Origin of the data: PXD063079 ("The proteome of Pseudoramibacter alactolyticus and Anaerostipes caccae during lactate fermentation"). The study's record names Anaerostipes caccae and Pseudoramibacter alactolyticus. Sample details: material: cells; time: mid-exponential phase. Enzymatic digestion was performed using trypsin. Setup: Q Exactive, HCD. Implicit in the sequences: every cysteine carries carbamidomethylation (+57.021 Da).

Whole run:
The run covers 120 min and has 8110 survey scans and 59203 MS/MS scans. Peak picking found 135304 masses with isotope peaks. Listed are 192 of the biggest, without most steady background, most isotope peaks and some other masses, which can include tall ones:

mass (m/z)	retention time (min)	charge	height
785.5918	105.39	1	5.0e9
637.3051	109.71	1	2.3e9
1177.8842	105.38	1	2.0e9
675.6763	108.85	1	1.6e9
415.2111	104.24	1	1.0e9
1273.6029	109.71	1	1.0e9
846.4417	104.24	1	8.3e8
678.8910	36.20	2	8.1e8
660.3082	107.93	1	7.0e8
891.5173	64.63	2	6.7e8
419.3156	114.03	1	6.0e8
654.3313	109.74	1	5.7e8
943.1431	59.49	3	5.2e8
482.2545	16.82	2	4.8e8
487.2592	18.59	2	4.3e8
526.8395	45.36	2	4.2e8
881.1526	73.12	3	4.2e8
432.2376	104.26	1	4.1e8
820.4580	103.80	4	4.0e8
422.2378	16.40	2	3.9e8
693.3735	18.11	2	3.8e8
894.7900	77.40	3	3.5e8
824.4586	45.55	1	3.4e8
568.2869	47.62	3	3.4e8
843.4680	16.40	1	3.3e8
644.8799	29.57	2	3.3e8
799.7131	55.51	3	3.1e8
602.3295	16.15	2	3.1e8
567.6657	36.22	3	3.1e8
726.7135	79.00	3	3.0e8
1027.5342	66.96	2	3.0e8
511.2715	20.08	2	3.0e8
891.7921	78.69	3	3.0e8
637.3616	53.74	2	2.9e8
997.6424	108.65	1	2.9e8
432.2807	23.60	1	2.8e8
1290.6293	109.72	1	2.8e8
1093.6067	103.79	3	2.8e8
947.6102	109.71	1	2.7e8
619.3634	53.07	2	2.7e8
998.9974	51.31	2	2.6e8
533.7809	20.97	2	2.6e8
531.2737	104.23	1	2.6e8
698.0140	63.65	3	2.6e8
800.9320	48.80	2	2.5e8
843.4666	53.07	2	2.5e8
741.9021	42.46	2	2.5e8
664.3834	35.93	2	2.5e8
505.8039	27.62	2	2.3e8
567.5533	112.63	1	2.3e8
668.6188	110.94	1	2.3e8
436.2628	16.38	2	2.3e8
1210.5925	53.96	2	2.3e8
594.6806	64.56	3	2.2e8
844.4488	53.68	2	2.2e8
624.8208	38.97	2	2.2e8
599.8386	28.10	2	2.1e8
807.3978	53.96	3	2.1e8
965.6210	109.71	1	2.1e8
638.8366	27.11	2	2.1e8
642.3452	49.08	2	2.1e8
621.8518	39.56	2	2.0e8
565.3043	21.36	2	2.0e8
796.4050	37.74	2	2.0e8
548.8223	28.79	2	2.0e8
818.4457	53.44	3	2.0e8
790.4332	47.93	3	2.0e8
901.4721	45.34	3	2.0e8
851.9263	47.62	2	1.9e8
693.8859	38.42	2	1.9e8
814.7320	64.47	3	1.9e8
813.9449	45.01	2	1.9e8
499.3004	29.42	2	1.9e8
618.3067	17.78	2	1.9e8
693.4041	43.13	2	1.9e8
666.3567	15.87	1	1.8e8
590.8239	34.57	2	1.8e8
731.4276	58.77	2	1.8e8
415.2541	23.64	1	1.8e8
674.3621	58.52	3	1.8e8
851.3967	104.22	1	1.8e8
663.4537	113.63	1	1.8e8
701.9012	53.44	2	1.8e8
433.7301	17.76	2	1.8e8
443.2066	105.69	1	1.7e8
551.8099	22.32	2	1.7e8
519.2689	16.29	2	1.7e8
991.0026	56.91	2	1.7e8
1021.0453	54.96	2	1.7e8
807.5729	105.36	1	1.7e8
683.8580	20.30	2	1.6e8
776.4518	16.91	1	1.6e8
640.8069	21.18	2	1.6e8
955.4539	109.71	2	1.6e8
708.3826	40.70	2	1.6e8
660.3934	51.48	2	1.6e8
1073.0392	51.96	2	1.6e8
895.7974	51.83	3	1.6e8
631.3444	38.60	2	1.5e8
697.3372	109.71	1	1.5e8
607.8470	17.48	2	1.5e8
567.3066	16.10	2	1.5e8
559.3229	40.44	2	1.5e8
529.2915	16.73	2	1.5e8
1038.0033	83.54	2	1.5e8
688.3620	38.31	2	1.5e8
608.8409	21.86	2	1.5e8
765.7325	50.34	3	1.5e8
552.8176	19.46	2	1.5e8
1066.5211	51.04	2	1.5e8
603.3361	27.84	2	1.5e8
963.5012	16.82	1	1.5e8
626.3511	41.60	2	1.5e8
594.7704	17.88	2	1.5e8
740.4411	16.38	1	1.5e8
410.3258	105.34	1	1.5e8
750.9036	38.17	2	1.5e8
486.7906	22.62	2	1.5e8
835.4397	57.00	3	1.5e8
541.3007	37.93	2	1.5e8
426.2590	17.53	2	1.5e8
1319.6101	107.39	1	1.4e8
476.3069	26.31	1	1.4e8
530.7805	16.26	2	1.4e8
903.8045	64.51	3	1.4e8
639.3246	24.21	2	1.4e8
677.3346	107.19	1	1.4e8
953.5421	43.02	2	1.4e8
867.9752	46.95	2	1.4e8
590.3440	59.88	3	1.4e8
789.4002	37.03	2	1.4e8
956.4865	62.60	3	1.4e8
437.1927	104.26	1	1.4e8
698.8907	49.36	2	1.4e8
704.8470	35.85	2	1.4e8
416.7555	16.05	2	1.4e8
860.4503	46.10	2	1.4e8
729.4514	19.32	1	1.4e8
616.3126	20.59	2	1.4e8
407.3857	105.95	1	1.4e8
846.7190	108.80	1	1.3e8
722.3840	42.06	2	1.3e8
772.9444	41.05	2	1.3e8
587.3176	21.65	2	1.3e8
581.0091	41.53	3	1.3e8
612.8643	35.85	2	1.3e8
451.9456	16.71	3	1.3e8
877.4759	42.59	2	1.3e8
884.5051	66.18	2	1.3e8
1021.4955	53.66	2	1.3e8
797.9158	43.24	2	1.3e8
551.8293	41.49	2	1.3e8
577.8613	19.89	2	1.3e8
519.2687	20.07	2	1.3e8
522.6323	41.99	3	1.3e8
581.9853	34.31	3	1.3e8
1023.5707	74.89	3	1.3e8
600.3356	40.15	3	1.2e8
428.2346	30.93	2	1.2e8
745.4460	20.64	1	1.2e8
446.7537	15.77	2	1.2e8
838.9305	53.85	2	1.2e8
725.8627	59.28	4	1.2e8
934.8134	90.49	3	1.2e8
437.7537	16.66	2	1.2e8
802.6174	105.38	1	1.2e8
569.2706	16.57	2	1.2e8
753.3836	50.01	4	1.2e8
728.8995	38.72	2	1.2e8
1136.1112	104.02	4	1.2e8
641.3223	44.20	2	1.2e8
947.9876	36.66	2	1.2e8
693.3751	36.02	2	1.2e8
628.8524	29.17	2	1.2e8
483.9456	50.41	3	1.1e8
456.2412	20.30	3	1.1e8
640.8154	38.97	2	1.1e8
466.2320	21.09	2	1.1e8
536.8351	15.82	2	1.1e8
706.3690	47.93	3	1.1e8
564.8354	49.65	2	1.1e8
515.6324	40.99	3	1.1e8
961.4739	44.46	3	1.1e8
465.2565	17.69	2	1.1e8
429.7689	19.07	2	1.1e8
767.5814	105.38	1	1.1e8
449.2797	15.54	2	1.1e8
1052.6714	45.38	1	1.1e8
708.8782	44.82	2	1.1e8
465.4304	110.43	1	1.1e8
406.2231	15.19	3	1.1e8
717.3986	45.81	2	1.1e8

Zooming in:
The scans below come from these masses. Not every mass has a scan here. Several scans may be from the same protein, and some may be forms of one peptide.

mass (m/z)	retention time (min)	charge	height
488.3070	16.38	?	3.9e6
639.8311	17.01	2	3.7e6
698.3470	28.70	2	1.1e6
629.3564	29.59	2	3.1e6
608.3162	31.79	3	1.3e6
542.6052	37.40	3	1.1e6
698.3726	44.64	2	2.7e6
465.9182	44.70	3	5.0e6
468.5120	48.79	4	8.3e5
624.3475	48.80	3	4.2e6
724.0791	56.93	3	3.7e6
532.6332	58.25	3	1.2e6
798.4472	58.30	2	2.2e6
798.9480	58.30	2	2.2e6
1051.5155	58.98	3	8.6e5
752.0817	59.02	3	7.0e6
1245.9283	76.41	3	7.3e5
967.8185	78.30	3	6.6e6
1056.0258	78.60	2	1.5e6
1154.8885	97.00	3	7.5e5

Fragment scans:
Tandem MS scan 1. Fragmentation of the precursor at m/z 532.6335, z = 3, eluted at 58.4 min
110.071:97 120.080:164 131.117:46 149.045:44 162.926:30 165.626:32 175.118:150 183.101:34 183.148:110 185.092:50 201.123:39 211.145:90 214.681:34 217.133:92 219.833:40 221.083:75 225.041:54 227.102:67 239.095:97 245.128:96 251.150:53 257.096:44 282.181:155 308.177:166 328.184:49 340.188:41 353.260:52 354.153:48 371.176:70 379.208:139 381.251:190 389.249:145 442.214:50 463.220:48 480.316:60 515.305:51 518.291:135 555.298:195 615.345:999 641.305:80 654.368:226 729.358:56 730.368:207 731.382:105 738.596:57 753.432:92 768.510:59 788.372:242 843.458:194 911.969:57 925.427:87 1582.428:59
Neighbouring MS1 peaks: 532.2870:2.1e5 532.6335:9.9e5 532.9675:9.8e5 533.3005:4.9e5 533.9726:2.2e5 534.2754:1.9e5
Top hit: LCPLAVVLDPELTR [0.99]
Protein: Alcohol dehydrogenase, iron-dependent (HMP0721_2276, E6MJU1)
Matched peaks: 615.345 y5 | 654.368 b6 | 730.368 y6 | 555.298 b5 | 843.458 y7 | 381.251 int PLAV | 308.177 y5 2+ | 282.181 int PLA | 175.118 y1 | 389.249 y3 | 518.291 y4 | 183.148 int PL-CO | 753.432 b7 | 211.145 int PL | 371.176 b3 | 227.102 int PE | 480.316 int PLAVV | 442.214 int CPLA | 328.184 int VLD | 340.188 int PEL

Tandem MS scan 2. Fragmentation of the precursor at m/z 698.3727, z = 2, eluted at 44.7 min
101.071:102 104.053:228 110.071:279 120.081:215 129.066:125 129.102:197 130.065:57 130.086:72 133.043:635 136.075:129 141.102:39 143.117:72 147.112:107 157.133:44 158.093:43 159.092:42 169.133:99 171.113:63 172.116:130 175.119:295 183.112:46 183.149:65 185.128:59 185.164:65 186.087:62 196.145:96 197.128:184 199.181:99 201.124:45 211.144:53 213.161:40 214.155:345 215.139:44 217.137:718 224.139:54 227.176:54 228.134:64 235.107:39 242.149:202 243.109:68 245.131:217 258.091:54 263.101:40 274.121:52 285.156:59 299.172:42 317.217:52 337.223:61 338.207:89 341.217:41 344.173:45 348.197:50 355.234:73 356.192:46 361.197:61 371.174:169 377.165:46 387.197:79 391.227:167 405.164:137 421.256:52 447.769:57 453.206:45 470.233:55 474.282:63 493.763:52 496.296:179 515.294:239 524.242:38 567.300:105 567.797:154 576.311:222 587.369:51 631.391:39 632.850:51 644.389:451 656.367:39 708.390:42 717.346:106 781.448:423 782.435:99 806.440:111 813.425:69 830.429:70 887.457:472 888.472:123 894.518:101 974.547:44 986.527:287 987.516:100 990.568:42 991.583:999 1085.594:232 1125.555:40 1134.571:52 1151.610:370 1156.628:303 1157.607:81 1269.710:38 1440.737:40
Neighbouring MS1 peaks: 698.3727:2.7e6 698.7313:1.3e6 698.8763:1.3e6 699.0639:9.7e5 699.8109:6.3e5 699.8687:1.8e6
Top hit: MICPLHGLIWR [0.99]
Protein: Metallo-beta-lactamase domain protein (HMP0721_1531, E6MHP6)
Matched peaks: 991.583 y8 | 217.137 a2 | 133.043 immonium C(cam) | 644.389 y5 | 781.448 y6 | 1151.610 y9 | 175.119 y1 | 110.071 immonium H | 104.053 immonium M | 576.311 y9 2+ | 245.131 b2 | 496.296 y8 2+ | 371.174 int ICP | 391.227 y6 2+ | 567.797 y9-NH3 2+ | 405.164 b3 | 894.518 y7 | 199.181 int LI-CO | 143.117 int GL-CO | 183.149 int PL-CO | 474.282 y3 | 171.113 int GL | 361.197 y2 | 447.769 y7 2+ | 258.091 int CP | 227.176 int LI | 211.144 int PL | 421.256 int LHGL | 274.121 int IC | 1134.571 y9-NH3 | 587.369 y4 | 632.850 y10 2+ | 377.165 a3 | 344.173 y2-NH3 | 974.547 y8-NH3 | 158.093 y1-NH3 | 159.092 immonium W | 631.391 int PLHGLI

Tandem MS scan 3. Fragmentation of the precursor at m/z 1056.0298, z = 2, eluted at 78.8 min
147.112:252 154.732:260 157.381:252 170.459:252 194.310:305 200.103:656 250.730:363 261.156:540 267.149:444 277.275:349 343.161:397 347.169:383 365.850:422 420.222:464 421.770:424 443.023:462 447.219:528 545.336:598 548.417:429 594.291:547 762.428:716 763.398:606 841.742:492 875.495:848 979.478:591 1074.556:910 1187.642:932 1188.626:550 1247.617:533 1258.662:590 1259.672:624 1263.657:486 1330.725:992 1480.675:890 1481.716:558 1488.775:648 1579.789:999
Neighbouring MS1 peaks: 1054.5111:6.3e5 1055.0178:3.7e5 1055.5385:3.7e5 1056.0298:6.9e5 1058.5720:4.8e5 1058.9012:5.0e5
Top hit: none found

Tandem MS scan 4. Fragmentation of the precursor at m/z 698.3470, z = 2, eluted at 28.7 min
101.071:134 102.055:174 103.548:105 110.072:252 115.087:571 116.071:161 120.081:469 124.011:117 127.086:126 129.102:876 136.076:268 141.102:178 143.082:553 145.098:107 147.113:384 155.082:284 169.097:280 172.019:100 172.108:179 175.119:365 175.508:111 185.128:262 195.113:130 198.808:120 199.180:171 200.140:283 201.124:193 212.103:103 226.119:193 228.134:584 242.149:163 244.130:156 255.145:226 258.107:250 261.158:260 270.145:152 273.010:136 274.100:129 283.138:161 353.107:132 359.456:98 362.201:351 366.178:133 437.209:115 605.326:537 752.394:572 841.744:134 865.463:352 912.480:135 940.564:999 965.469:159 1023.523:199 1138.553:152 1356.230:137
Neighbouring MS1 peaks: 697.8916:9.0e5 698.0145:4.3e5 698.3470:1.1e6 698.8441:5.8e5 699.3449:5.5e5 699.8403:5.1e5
Top hit: AADDGTLFGSVTNK [0.90]
Protein: Large ribosomal subunit protein bL9 (rplI, E6MIK5)
Matched peaks: 129.102 y1-H2O | 752.394 y7 | 115.087 a2 | 143.082 b2 | 605.326 y6 | 120.081 immonium F | 147.113 y1 | 865.463 y8 | 362.201 y3 | 261.158 y2 | 258.107 b3 | 244.130 y2-NH3 | 1138.553 y11

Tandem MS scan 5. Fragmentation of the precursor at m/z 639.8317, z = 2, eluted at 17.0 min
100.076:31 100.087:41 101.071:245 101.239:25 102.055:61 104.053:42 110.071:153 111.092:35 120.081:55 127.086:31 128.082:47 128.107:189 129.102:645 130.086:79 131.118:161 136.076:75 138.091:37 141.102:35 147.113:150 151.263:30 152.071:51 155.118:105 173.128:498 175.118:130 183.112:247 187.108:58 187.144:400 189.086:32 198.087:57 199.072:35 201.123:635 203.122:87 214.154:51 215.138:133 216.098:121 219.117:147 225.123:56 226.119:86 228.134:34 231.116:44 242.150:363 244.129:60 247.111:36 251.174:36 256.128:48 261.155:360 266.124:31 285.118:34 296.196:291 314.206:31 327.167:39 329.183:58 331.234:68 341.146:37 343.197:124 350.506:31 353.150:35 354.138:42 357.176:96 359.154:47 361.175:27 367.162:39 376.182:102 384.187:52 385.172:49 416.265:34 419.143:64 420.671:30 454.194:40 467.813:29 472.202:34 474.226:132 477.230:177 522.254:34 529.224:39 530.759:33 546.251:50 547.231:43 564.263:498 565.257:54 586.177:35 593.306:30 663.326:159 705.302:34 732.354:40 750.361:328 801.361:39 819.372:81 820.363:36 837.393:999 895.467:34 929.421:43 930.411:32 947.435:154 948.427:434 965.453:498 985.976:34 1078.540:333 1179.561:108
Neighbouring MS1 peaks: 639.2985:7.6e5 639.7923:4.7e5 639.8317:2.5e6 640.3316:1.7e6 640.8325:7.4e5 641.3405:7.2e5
Top hit: VTIQSSVSTDNK [0.99]
Protein: Metallo-beta-lactamase domain protein (HMP0721_1531, E6MHP6)
Matched peaks: 837.393 y8 | 129.102 y1-H2O | 201.123 b2 | 564.263 y5 | 965.453 y9 | 173.128 a2 | 948.427 y9-NH3 | 187.144 int TI-CO | 242.150 int IQ | 261.155 y2 | 1078.540 y10 | 750.361 y7 | 296.196 b3-H2O | 183.112 b2-H2O | 101.071 immonium Q | 477.230 y4 | 663.326 y6 | 947.435 y9-H2O | 147.113 y1 | 215.138 int TI | 474.226 y9-H2O 2+ | 343.197 int TIQ | 216.098 int QS | 376.182 y3 | 130.086 y1-NH3 | 244.129 y2-NH3 | 187.108 int SV | 329.183 int IQS | 198.087 int QS-H2O | 214.154 int IQ-CO | 546.251 y5-H2O | 359.154 y3-NH3 | 547.231 y5-NH3 | 732.354 y7-H2O | 820.363 y8-NH3 | 189.086 int ST | 314.206 b3

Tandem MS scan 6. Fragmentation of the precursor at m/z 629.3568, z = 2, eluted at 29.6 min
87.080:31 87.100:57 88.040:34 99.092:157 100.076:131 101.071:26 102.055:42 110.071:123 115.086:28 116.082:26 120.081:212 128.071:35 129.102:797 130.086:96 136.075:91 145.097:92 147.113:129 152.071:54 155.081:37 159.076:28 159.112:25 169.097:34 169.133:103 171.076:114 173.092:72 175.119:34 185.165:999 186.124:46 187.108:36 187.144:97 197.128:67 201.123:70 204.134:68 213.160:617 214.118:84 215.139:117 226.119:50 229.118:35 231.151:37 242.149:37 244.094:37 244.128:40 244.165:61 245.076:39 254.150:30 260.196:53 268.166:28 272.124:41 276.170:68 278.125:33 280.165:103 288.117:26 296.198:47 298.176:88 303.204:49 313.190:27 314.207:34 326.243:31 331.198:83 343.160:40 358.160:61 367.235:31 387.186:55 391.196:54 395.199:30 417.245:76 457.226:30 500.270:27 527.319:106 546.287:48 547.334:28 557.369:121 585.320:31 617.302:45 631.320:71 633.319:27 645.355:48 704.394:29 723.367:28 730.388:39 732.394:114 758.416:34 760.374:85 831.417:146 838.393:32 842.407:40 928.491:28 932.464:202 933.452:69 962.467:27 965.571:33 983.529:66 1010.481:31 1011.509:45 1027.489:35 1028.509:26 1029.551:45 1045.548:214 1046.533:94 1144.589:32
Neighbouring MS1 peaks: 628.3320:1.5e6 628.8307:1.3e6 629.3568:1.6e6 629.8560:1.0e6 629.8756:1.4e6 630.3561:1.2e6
Top hit: IVLTADVENVGK [0.99]
Protein: Large ribosomal subunit protein bL9 (rplI, E6MIK5)
Matched peaks: 185.165 a2 | 129.102 y1-H2O | 213.160 b2 | 1045.548 y10 | 932.464 y9 | 831.417 y8 | 147.113 y1 | 130.086 y1-NH3 | 760.374 y7 | 417.245 y4 | 204.134 y2 | 387.186 int TADV | 303.204 y3 | 546.287 y5 | 645.355 y6 | 296.198 int VLT-H2O | 186.124 y2-H2O | 102.055 immonium E | 343.160 int VEN | 187.108 y2-NH3 | 88.040 immonium D | 314.207 int VLT | 326.243 b3 | 288.117 int TAD

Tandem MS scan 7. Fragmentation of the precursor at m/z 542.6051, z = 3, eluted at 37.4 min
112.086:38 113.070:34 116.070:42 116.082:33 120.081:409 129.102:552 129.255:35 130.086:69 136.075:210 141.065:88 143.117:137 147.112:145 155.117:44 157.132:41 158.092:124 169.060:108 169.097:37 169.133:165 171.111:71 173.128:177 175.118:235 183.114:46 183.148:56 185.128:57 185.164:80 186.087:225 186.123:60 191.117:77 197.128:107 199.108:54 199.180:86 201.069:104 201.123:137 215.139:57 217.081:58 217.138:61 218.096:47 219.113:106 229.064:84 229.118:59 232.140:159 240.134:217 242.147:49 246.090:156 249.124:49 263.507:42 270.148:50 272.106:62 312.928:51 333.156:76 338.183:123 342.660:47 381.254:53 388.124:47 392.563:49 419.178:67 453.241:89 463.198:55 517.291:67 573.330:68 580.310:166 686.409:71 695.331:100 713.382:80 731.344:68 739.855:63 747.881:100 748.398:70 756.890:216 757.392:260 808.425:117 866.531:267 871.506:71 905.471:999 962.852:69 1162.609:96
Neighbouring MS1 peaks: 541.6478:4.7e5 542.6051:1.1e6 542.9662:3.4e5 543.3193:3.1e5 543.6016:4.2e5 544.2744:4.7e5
Top hit: MNAFEKPLDEIYR [0.99]
Protein: Transcriptional regulator, MarR family (HMP0721_1680, E6MHX5)
Matched peaks: 905.471 y7 | 120.081 immonium F | 175.118 y1 | 136.075 immonium Y | 580.310 y4 | 246.090 b2 | 158.092 y1-NH3 | 338.183 y2 | 808.425 y6 | 695.331 y5 | 747.881 y12 2+ | 1162.609 y9 | 453.241 y7 2+ | 229.064 b2-NH3 | 333.156 int NAF | 517.291 y8 2+ | 218.096 a2 | 112.086 immonium R-NH3

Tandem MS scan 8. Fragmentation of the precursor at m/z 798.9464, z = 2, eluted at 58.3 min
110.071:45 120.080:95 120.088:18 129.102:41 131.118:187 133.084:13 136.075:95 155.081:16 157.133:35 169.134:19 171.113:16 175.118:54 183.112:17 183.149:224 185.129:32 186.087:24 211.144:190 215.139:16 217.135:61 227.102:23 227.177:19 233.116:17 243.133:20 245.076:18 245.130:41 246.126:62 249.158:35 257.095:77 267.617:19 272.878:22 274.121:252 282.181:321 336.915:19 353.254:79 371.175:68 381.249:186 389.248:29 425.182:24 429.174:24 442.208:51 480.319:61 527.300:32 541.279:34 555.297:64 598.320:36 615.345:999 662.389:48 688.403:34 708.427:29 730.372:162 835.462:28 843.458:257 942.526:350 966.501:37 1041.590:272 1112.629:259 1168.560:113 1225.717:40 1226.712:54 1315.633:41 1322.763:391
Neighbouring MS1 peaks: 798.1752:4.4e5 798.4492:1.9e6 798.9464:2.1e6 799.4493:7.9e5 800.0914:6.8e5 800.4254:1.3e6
Top hit: LCPLAVVLDPELTR at M+1 [0.99]
Protein: Alcohol dehydrogenase, iron-dependent (HMP0721_2276, E6MJU1)
Matched peaks: 615.345 y5 | 1322.763 y12 | 942.526 y8 | 282.181 int PLA | 1041.590 y9 | 1112.629 y10 | 843.458 y7 | 274.121 b2 | 183.149 int PL-CO | 211.144 int PL | 381.249 int PLAV | 730.372 y6 | 371.175 b3 | 555.297 b5 | 246.126 a2 | 480.319 int PLAVV | 175.118 y1 | 1226.712 y11 13C | 442.208 int CPLA | 1225.717 y11 | 598.320 y5-NH3 | 157.133 int LA-CO | 185.129 int LA | 527.300 a5 | 389.248 y3 | 227.102 int PE | 243.133 int EL | 215.139 int LT | 171.113 int AV

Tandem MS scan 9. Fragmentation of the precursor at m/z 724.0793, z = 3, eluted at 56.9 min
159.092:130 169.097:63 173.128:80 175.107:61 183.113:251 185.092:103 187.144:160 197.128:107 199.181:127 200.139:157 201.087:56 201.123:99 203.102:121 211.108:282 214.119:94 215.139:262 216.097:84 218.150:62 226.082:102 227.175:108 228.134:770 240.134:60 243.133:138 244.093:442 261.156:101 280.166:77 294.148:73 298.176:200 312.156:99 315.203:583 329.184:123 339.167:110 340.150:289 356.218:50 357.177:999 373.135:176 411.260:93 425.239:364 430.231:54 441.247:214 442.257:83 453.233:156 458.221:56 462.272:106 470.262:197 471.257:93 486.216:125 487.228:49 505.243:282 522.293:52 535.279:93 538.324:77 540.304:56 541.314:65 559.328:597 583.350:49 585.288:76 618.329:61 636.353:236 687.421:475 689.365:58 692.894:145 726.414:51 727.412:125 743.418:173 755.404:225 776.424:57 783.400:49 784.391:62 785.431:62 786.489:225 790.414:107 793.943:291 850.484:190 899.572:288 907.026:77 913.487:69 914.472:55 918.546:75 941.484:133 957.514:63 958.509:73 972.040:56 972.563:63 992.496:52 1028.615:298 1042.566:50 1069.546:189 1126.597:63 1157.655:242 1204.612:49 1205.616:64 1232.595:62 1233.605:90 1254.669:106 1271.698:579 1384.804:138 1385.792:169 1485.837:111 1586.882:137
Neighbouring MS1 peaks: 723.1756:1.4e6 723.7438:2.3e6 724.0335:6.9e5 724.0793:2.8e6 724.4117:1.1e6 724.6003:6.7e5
Top hit: LNELLTTINEELVKPFPAK at M+1 [0.99]
Protein: Transcriptional regulator, MarR family (HMP0721_1680, E6MHX5)
Matched peaks: 357.177 b3 | 228.134 b2 | 559.328 y5 | 315.203 y3 | 1271.698 y11 | 687.421 y6 | 244.093 int NE | 1028.615 y9 | 793.943 y14 2+ | 340.150 b3-NH3 | 899.572 y8 | 211.108 b2-NH3 | 215.139 int LT | 1157.655 y10 | 636.353 y11 2+ | 786.489 y7 | 298.176 y3-NH3 | 470.262 b4 | 850.484 y15 2+ | 373.135 int NEE | 743.418 y13 2+ | 187.144 int LT-CO | 200.139 a2 | 453.233 b4-NH3 | 692.894 y12 2+ | 243.133 int EL | 1586.882 y14 | 199.181 int LL-CO | 486.216 int INEE | 329.184 a3 | 203.102 int TT | 1485.837 y13 | 339.167 b3-H2O | 227.175 int LL | 197.128 int LT-H2O | 462.272 y4 | 1254.669 y11-NH3 | 185.092 int TT-H2O | 226.082 int NE-H2O | 201.123 y2-NH3 | 216.097 int NE-CO | 280.166 y5 2+ | 907.026 y16 2+ | 169.097 int PA | 218.150 y2 | 175.107 int TT-CO | 430.231 int TTIN | 356.218 int ELL | 583.350 b5

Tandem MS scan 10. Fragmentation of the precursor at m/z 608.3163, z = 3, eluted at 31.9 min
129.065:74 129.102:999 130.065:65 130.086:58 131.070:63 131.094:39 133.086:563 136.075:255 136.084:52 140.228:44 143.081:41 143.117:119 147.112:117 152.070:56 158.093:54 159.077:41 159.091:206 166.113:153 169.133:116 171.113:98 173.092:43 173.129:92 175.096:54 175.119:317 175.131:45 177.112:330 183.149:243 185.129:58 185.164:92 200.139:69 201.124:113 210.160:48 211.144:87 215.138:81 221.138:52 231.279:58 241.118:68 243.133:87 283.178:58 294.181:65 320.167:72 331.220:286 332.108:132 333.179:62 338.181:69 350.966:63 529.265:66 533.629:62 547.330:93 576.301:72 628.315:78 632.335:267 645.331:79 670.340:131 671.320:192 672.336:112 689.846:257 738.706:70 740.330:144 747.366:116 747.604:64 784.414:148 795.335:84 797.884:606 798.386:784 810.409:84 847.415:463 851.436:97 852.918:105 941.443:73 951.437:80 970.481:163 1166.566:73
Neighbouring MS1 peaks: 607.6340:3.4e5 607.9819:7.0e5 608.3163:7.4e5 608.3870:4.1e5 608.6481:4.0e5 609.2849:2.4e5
Top hit: KVTDDLYWIGANDRR at M+1 [0.99]
Protein: Metallo-beta-lactamase domain protein (HMP0721_1531, E6MHP6)
Matched peaks: 798.386 y13 2+ 13C | 797.884 y13 2+ | 847.415 y14 2+ | 175.119 y1 | 331.220 y2 | 632.335 y10 2+ | 689.846 y11 2+ | 136.075 immonium Y | 159.091 immonium W | 671.320 y6-NH3 | 970.481 y8-NH3 | 166.113 y2 2+ | 784.414 y7-NH3 | 332.108 int TDD | 670.340 y6-H2O | 747.366 y12 2+ | 211.144 b2-NH3 | 158.093 y1-NH3 | 210.160 b2-H2O

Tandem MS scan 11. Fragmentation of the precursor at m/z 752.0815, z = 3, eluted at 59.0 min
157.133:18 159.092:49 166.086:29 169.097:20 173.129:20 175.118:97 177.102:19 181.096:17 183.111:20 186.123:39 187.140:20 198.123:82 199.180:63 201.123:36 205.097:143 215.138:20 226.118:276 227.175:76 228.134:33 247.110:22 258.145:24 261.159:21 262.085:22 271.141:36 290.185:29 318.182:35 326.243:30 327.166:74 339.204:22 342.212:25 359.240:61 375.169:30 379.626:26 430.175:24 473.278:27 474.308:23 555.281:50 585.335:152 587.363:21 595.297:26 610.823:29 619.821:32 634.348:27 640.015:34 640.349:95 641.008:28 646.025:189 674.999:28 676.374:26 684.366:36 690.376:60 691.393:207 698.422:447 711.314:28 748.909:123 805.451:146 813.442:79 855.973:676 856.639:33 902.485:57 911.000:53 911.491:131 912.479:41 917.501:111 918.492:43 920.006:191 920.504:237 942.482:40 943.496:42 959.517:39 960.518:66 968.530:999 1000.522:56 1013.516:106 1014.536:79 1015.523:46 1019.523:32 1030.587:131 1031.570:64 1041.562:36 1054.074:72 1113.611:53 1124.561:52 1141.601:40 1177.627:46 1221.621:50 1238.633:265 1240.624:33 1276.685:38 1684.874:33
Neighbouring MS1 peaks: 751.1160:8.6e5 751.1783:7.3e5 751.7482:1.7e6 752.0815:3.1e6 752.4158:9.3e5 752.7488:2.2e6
Top hit: FGIPQTLDALRVEDIPELAR at M+1 [0.99]
Protein: Alcohol dehydrogenase, iron-dependent (HMP0721_2276, E6MJU1)
Matched peaks: 968.530 y17 2+ | 855.973 y15 2+ | 698.422 y6 | 226.118 int PQ | 920.504 y16 2+ 13C | 691.393 y12 2+ | 920.006 y16 2+ | 646.025 y17 3+ | 585.335 y5 | 805.451 y14 2+ | 205.097 b2 | 911.491 y16-NH3 2+ | 748.909 y13 2+ | 175.118 y1 | 198.123 int PQ-CO | 813.442 y7 | 327.166 int PQT | 359.240 y3 | 911.000 y16-H2O 2+ | 555.281 int PQTLD | 943.496 b9 | 942.482 y8 | 959.517 y17-H2O 2+ | 1041.562 y9 | 318.182 b3 | 290.185 a3 | 342.212 y3-NH3 | 339.204 int IPQ | 215.138 int TL | 177.102 a2

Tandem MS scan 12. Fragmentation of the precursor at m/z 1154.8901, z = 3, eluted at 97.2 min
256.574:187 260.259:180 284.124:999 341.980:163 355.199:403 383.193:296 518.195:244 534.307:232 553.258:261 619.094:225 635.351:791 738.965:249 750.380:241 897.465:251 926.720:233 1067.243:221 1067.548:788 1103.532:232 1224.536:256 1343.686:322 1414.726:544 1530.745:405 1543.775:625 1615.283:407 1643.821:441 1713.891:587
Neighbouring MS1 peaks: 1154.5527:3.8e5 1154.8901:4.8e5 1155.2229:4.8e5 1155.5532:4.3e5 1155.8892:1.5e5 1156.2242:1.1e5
Top hit: SM[+15.9949]PADVTAYAGMDALTHAVEAYIGLFDTPYVR at M+1 [0.70]; else SMP[+15.9949]ADVTAYAGMDALTHAVEAYIGLFDTPYVR at M+1 [0.10]; else SMPADVTAYAGM[+15.9949]DALTHAVEAYIGLFDTPYVR at M+1 [0.05]
Localization is not certain.
Protein: Alcohol dehydrogenase, iron-dependent (HMP0721_2276, E6MJU1)
Matched peaks (first sequence): 284.124 int PAD | 635.351 y5 | 1067.548 y9 | 1543.775 y13 | 1713.891 y15 | 1414.726 y12 | 1343.686 y11 | 383.193 int PADV | 553.258 b6-CH4SO | 518.195 b5 | 750.380 y6 | 534.307 y4

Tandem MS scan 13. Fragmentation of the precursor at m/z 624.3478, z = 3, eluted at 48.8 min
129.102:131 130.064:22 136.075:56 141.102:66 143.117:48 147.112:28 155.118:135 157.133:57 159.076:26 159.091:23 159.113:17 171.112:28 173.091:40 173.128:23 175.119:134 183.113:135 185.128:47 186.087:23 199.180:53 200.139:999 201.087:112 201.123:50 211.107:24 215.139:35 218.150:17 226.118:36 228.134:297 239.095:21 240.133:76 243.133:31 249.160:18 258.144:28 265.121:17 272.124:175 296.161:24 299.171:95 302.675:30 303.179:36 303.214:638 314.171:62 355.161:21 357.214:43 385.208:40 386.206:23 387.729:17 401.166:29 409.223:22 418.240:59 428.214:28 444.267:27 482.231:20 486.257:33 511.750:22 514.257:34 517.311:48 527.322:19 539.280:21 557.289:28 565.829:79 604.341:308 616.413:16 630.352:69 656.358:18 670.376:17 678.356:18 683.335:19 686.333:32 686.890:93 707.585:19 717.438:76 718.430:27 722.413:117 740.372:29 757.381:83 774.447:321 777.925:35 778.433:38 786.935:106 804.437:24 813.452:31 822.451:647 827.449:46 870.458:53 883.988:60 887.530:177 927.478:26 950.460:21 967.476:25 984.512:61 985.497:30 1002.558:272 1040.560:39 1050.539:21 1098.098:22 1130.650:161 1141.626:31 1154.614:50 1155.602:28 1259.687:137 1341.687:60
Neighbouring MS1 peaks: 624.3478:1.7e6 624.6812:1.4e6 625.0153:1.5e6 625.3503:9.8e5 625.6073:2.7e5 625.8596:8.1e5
Top hit: NIAEALEKDLGISVDKR [0.99]
Protein: Large ribosomal subunit protein bL9 (rplI, E6MIK5)
Matched peaks: 200.139 a2 | 822.451 y15 2+ | 303.214 y2 | 774.447 y7 | 604.341 y5 | 228.134 b2 | 1002.558 y9 | 887.530 y8 | 272.124 int AEA | 1130.650 y10 | 1259.687 y11 | 183.113 int IS-H2O | 175.119 y1 | 722.413 y13 2+ | 201.087 int AE | 786.935 y14 2+ | 299.171 b3 | 686.890 y12 2+ | 565.829 y10 2+ | 240.133 int EK-H2O | 630.352 y11 2+ | 314.171 int IAE | 418.240 y3 | 157.133 int IA-CO | 1154.614 b11 | 201.123 int IS | 517.311 y4 | 143.117 int LG-CO | 185.128 int IA | 357.214 int KDL | 173.091 int AE-CO | 385.208 int IAEA | 778.433 y14-H2O 2+ 13C | 215.139 int LE-CO | 777.925 y14-H2O 2+ | 486.257 int LEKD | 813.452 y15-H2O 2+ | 243.133 int LE | 302.675 y5 2+ | 258.144 int EK | 428.214 b4 | 171.112 int LG | 444.267 y8 2+ | 967.476 b9-NH3 | 211.107 b2-NH3 | 296.161 int IAE-H2O | 173.128 int IS-CO | 387.729 y7 2+

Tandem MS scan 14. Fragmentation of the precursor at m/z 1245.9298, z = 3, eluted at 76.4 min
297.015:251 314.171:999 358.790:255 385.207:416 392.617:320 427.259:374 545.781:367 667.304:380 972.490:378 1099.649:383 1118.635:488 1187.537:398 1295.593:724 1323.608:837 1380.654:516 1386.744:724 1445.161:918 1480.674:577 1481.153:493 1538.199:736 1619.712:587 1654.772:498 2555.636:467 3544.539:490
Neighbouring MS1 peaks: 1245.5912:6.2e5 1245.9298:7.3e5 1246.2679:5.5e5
Top hit: LAELAYNAELGGPECSDEELADALIAEIEAMN[+0.9840]RR at M+1 [0.50]; else LAELAYNAELGGPECSDEELADALIAEIEAMNRR at M+2 [0.05]
The 1 Da shift has two readings: isotope or deamidation.
Protein: Alcohol dehydrogenase, iron-dependent (HMP0721_2276, E6MJU1), if the peptide is right
Matched peaks (first sequence): 314.171 b3 | 1445.161 y26 2+ | 1295.593 y23 2+ | 1480.674 y27 2+ | 1380.654 y25 2+ | 1654.772 y30 2+ | 385.207 int AELA | 427.259 b4

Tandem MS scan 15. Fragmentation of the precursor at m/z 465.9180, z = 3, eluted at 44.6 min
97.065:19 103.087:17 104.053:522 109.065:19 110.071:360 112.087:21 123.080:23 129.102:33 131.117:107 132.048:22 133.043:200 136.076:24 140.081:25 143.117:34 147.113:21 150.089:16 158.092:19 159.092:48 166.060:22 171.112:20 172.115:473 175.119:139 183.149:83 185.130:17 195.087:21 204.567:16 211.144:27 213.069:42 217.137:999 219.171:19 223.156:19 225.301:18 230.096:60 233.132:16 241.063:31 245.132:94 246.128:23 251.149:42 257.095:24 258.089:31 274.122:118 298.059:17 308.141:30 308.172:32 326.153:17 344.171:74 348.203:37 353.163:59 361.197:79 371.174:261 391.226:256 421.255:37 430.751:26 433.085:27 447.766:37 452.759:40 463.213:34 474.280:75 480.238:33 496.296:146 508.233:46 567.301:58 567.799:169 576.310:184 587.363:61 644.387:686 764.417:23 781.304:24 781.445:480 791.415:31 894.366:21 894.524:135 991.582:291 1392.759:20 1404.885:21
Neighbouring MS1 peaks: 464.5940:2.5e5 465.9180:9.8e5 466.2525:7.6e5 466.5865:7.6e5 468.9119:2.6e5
Same neutral mass as scan 2, in a different charge state and at about the same time. The peaks in common include scan 2's y5, y6, y6 2+, y7, y7 2+, y8, y8 2+ and y9 2+.
Top hit: MICPLHGLIWR [0.99]
Protein: Metallo-beta-lactamase domain protein (HMP0721_1531, E6MHP6)
Matched peaks: 217.137 a2 | 644.387 y5 | 104.053 immonium M | 781.445 y6 | 110.071 immonium H | 991.582 y8 | 371.174 int ICP | 391.226 y6 2+ | 133.043 immonium C(cam) | 576.310 y9 2+ | 567.799 y9-NH3 2+ | 496.296 y8 2+ | 175.119 y1 | 894.524 y7 | 274.122 int IC | 245.132 b2 | 183.149 int PL-CO | 361.197 y2 | 474.280 y3 | 344.171 y2-NH3 | 587.363 y4 | 230.096 int CP-CO | 159.092 immonium W | 508.233 int CPLH | 251.149 int LH | 421.255 int LHGL | 447.766 y7 2+ | 348.203 int PLH | 143.117 int GL-CO | 308.172 int LHG | 258.089 int CP | 211.144 int PL | 246.128 int IC-CO | 764.417 y6-NH3 | 195.087 int HG | 112.087 immonium R-NH3 | 171.112 int GL | 158.092 y1-NH3 | 223.156 int LH-CO

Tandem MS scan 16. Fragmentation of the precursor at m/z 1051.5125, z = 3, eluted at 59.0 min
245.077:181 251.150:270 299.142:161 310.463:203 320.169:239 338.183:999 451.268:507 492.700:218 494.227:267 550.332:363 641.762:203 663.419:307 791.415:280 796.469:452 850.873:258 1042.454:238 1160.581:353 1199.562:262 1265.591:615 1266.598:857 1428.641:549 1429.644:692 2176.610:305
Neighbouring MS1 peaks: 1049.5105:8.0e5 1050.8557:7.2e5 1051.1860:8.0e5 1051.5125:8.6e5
Top hit: LSHLVLASCTYN[+0.9840]LHIYPPMDAFITDMK at M+1 [0.80]; else LSHLVLASCTYNLHIYPPMDAFITDMK at M+2 [0.10]
The 1 Da shift has two readings: isotope or deamidation.
Protein: Metallo-beta-lactamase domain protein (HMP0721_1531, E6MHP6)
Matched peaks (first sequence): 338.183 b3 | 1266.598 y11 13C | 1429.644 y12 13C | 1265.591 y11 | 1428.641 y12 | 451.268 b4 | 550.332 b5 | 663.419 b6 | 251.150 int HL | 494.227 y4 | 1199.562 b21 2+ | 320.169 b3-H2O

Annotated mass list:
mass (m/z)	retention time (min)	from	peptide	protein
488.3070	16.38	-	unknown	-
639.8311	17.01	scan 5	VTIQSSVSTDNK	Metallo-beta-lactamase domain protein (E6MHP6)
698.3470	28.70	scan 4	AADDGTLFGSVTNK	rplI
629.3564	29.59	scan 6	IVLTADVENVGK	rplI
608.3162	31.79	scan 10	KVTDDLYWIGANDRR at M+1	Metallo-beta-lactamase domain protein (E6MHP6)
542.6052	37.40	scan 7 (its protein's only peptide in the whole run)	MNAFEKPLDEIYR	Transcriptional regulator, MarR family (E6MHX5) (rests on one peptide)
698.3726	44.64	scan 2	MICPLHGLIWR	Metallo-beta-lactamase domain protein (E6MHP6)
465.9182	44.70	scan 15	MICPLHGLIWR	Metallo-beta-lactamase domain protein (E6MHP6)
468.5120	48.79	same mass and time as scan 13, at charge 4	NIAEALEKDLGISVDKR	rplI
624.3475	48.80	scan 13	NIAEALEKDLGISVDKR	rplI
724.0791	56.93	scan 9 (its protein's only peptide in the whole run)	LNELLTTINEELVKPFPAK at M+1	Transcriptional regulator, MarR family (E6MHX5) (rests on one peptide)
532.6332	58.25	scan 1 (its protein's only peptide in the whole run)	LCPLAVVLDPELTR	Alcohol dehydrogenase, iron-dependent (E6MJU1) (rests on one peptide)
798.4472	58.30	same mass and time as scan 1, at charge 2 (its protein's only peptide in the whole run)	LCPLAVVLDPELTR	Alcohol dehydrogenase, iron-dependent (E6MJU1) (rests on one peptide)
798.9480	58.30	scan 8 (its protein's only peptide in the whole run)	LCPLAVVLDPELTR at M+1	Alcohol dehydrogenase, iron-dependent (E6MJU1) (rests on one peptide)
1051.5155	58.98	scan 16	LSHLVLASCTYN[+0.9840]LHIYPPMDAFITDMK at M+1 (uncertain)	Metallo-beta-lactamase domain protein (E6MHP6)
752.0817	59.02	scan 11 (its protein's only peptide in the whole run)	FGIPQTLDALRVEDIPELAR at M+1	Alcohol dehydrogenase, iron-dependent (E6MJU1) (rests on one peptide)
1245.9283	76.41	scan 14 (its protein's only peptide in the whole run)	LAELAYNAELGGPECSDEELADALIAEIEAMN[+0.9840]RR at M+1 (uncertain)	Alcohol dehydrogenase, iron-dependent (E6MJU1), if the peptide is right (rests on one peptide)
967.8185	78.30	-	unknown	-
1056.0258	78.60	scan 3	unknown	-
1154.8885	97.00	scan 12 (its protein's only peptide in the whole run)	SM[+15.9949]PADVTAYAGMDALTHAVEAYIGLFDTPYVR at M+1 (site uncertain)	Alcohol dehydrogenase, iron-dependent (E6MJU1) (rests on one peptide)

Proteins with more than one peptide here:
- Scans 1, 8, 11 and 12: 3 peptides of Alcohol dehydrogenase, iron-dependent (HMP0721_2276, E6MJU1). These scans cover residues 185-230 and 351-370 of its 407 residues. Scan 14 may belong here too.
- Scans 2, 5, 10, 15 and 16: 4 peptides of Metallo-beta-lactamase domain protein (HMP0721_1531, E6MHP6). These scans cover residues 36-50, 252-262, 335-361 and 403-414 of its 431 residues.
- Scans 4, 6 and 13: 3 peptides of Large ribosomal subunit protein bL9 (rplI, E6MIK5). These scans cover residues 3-14 and 83-113 of its 149 residues.
- Scans 7 and 9: 2 peptides of Transcriptional regulator, MarR family (HMP0721_1680, E6MHX5). These scans cover residues 1-13 and 130-148 of its 148 residues.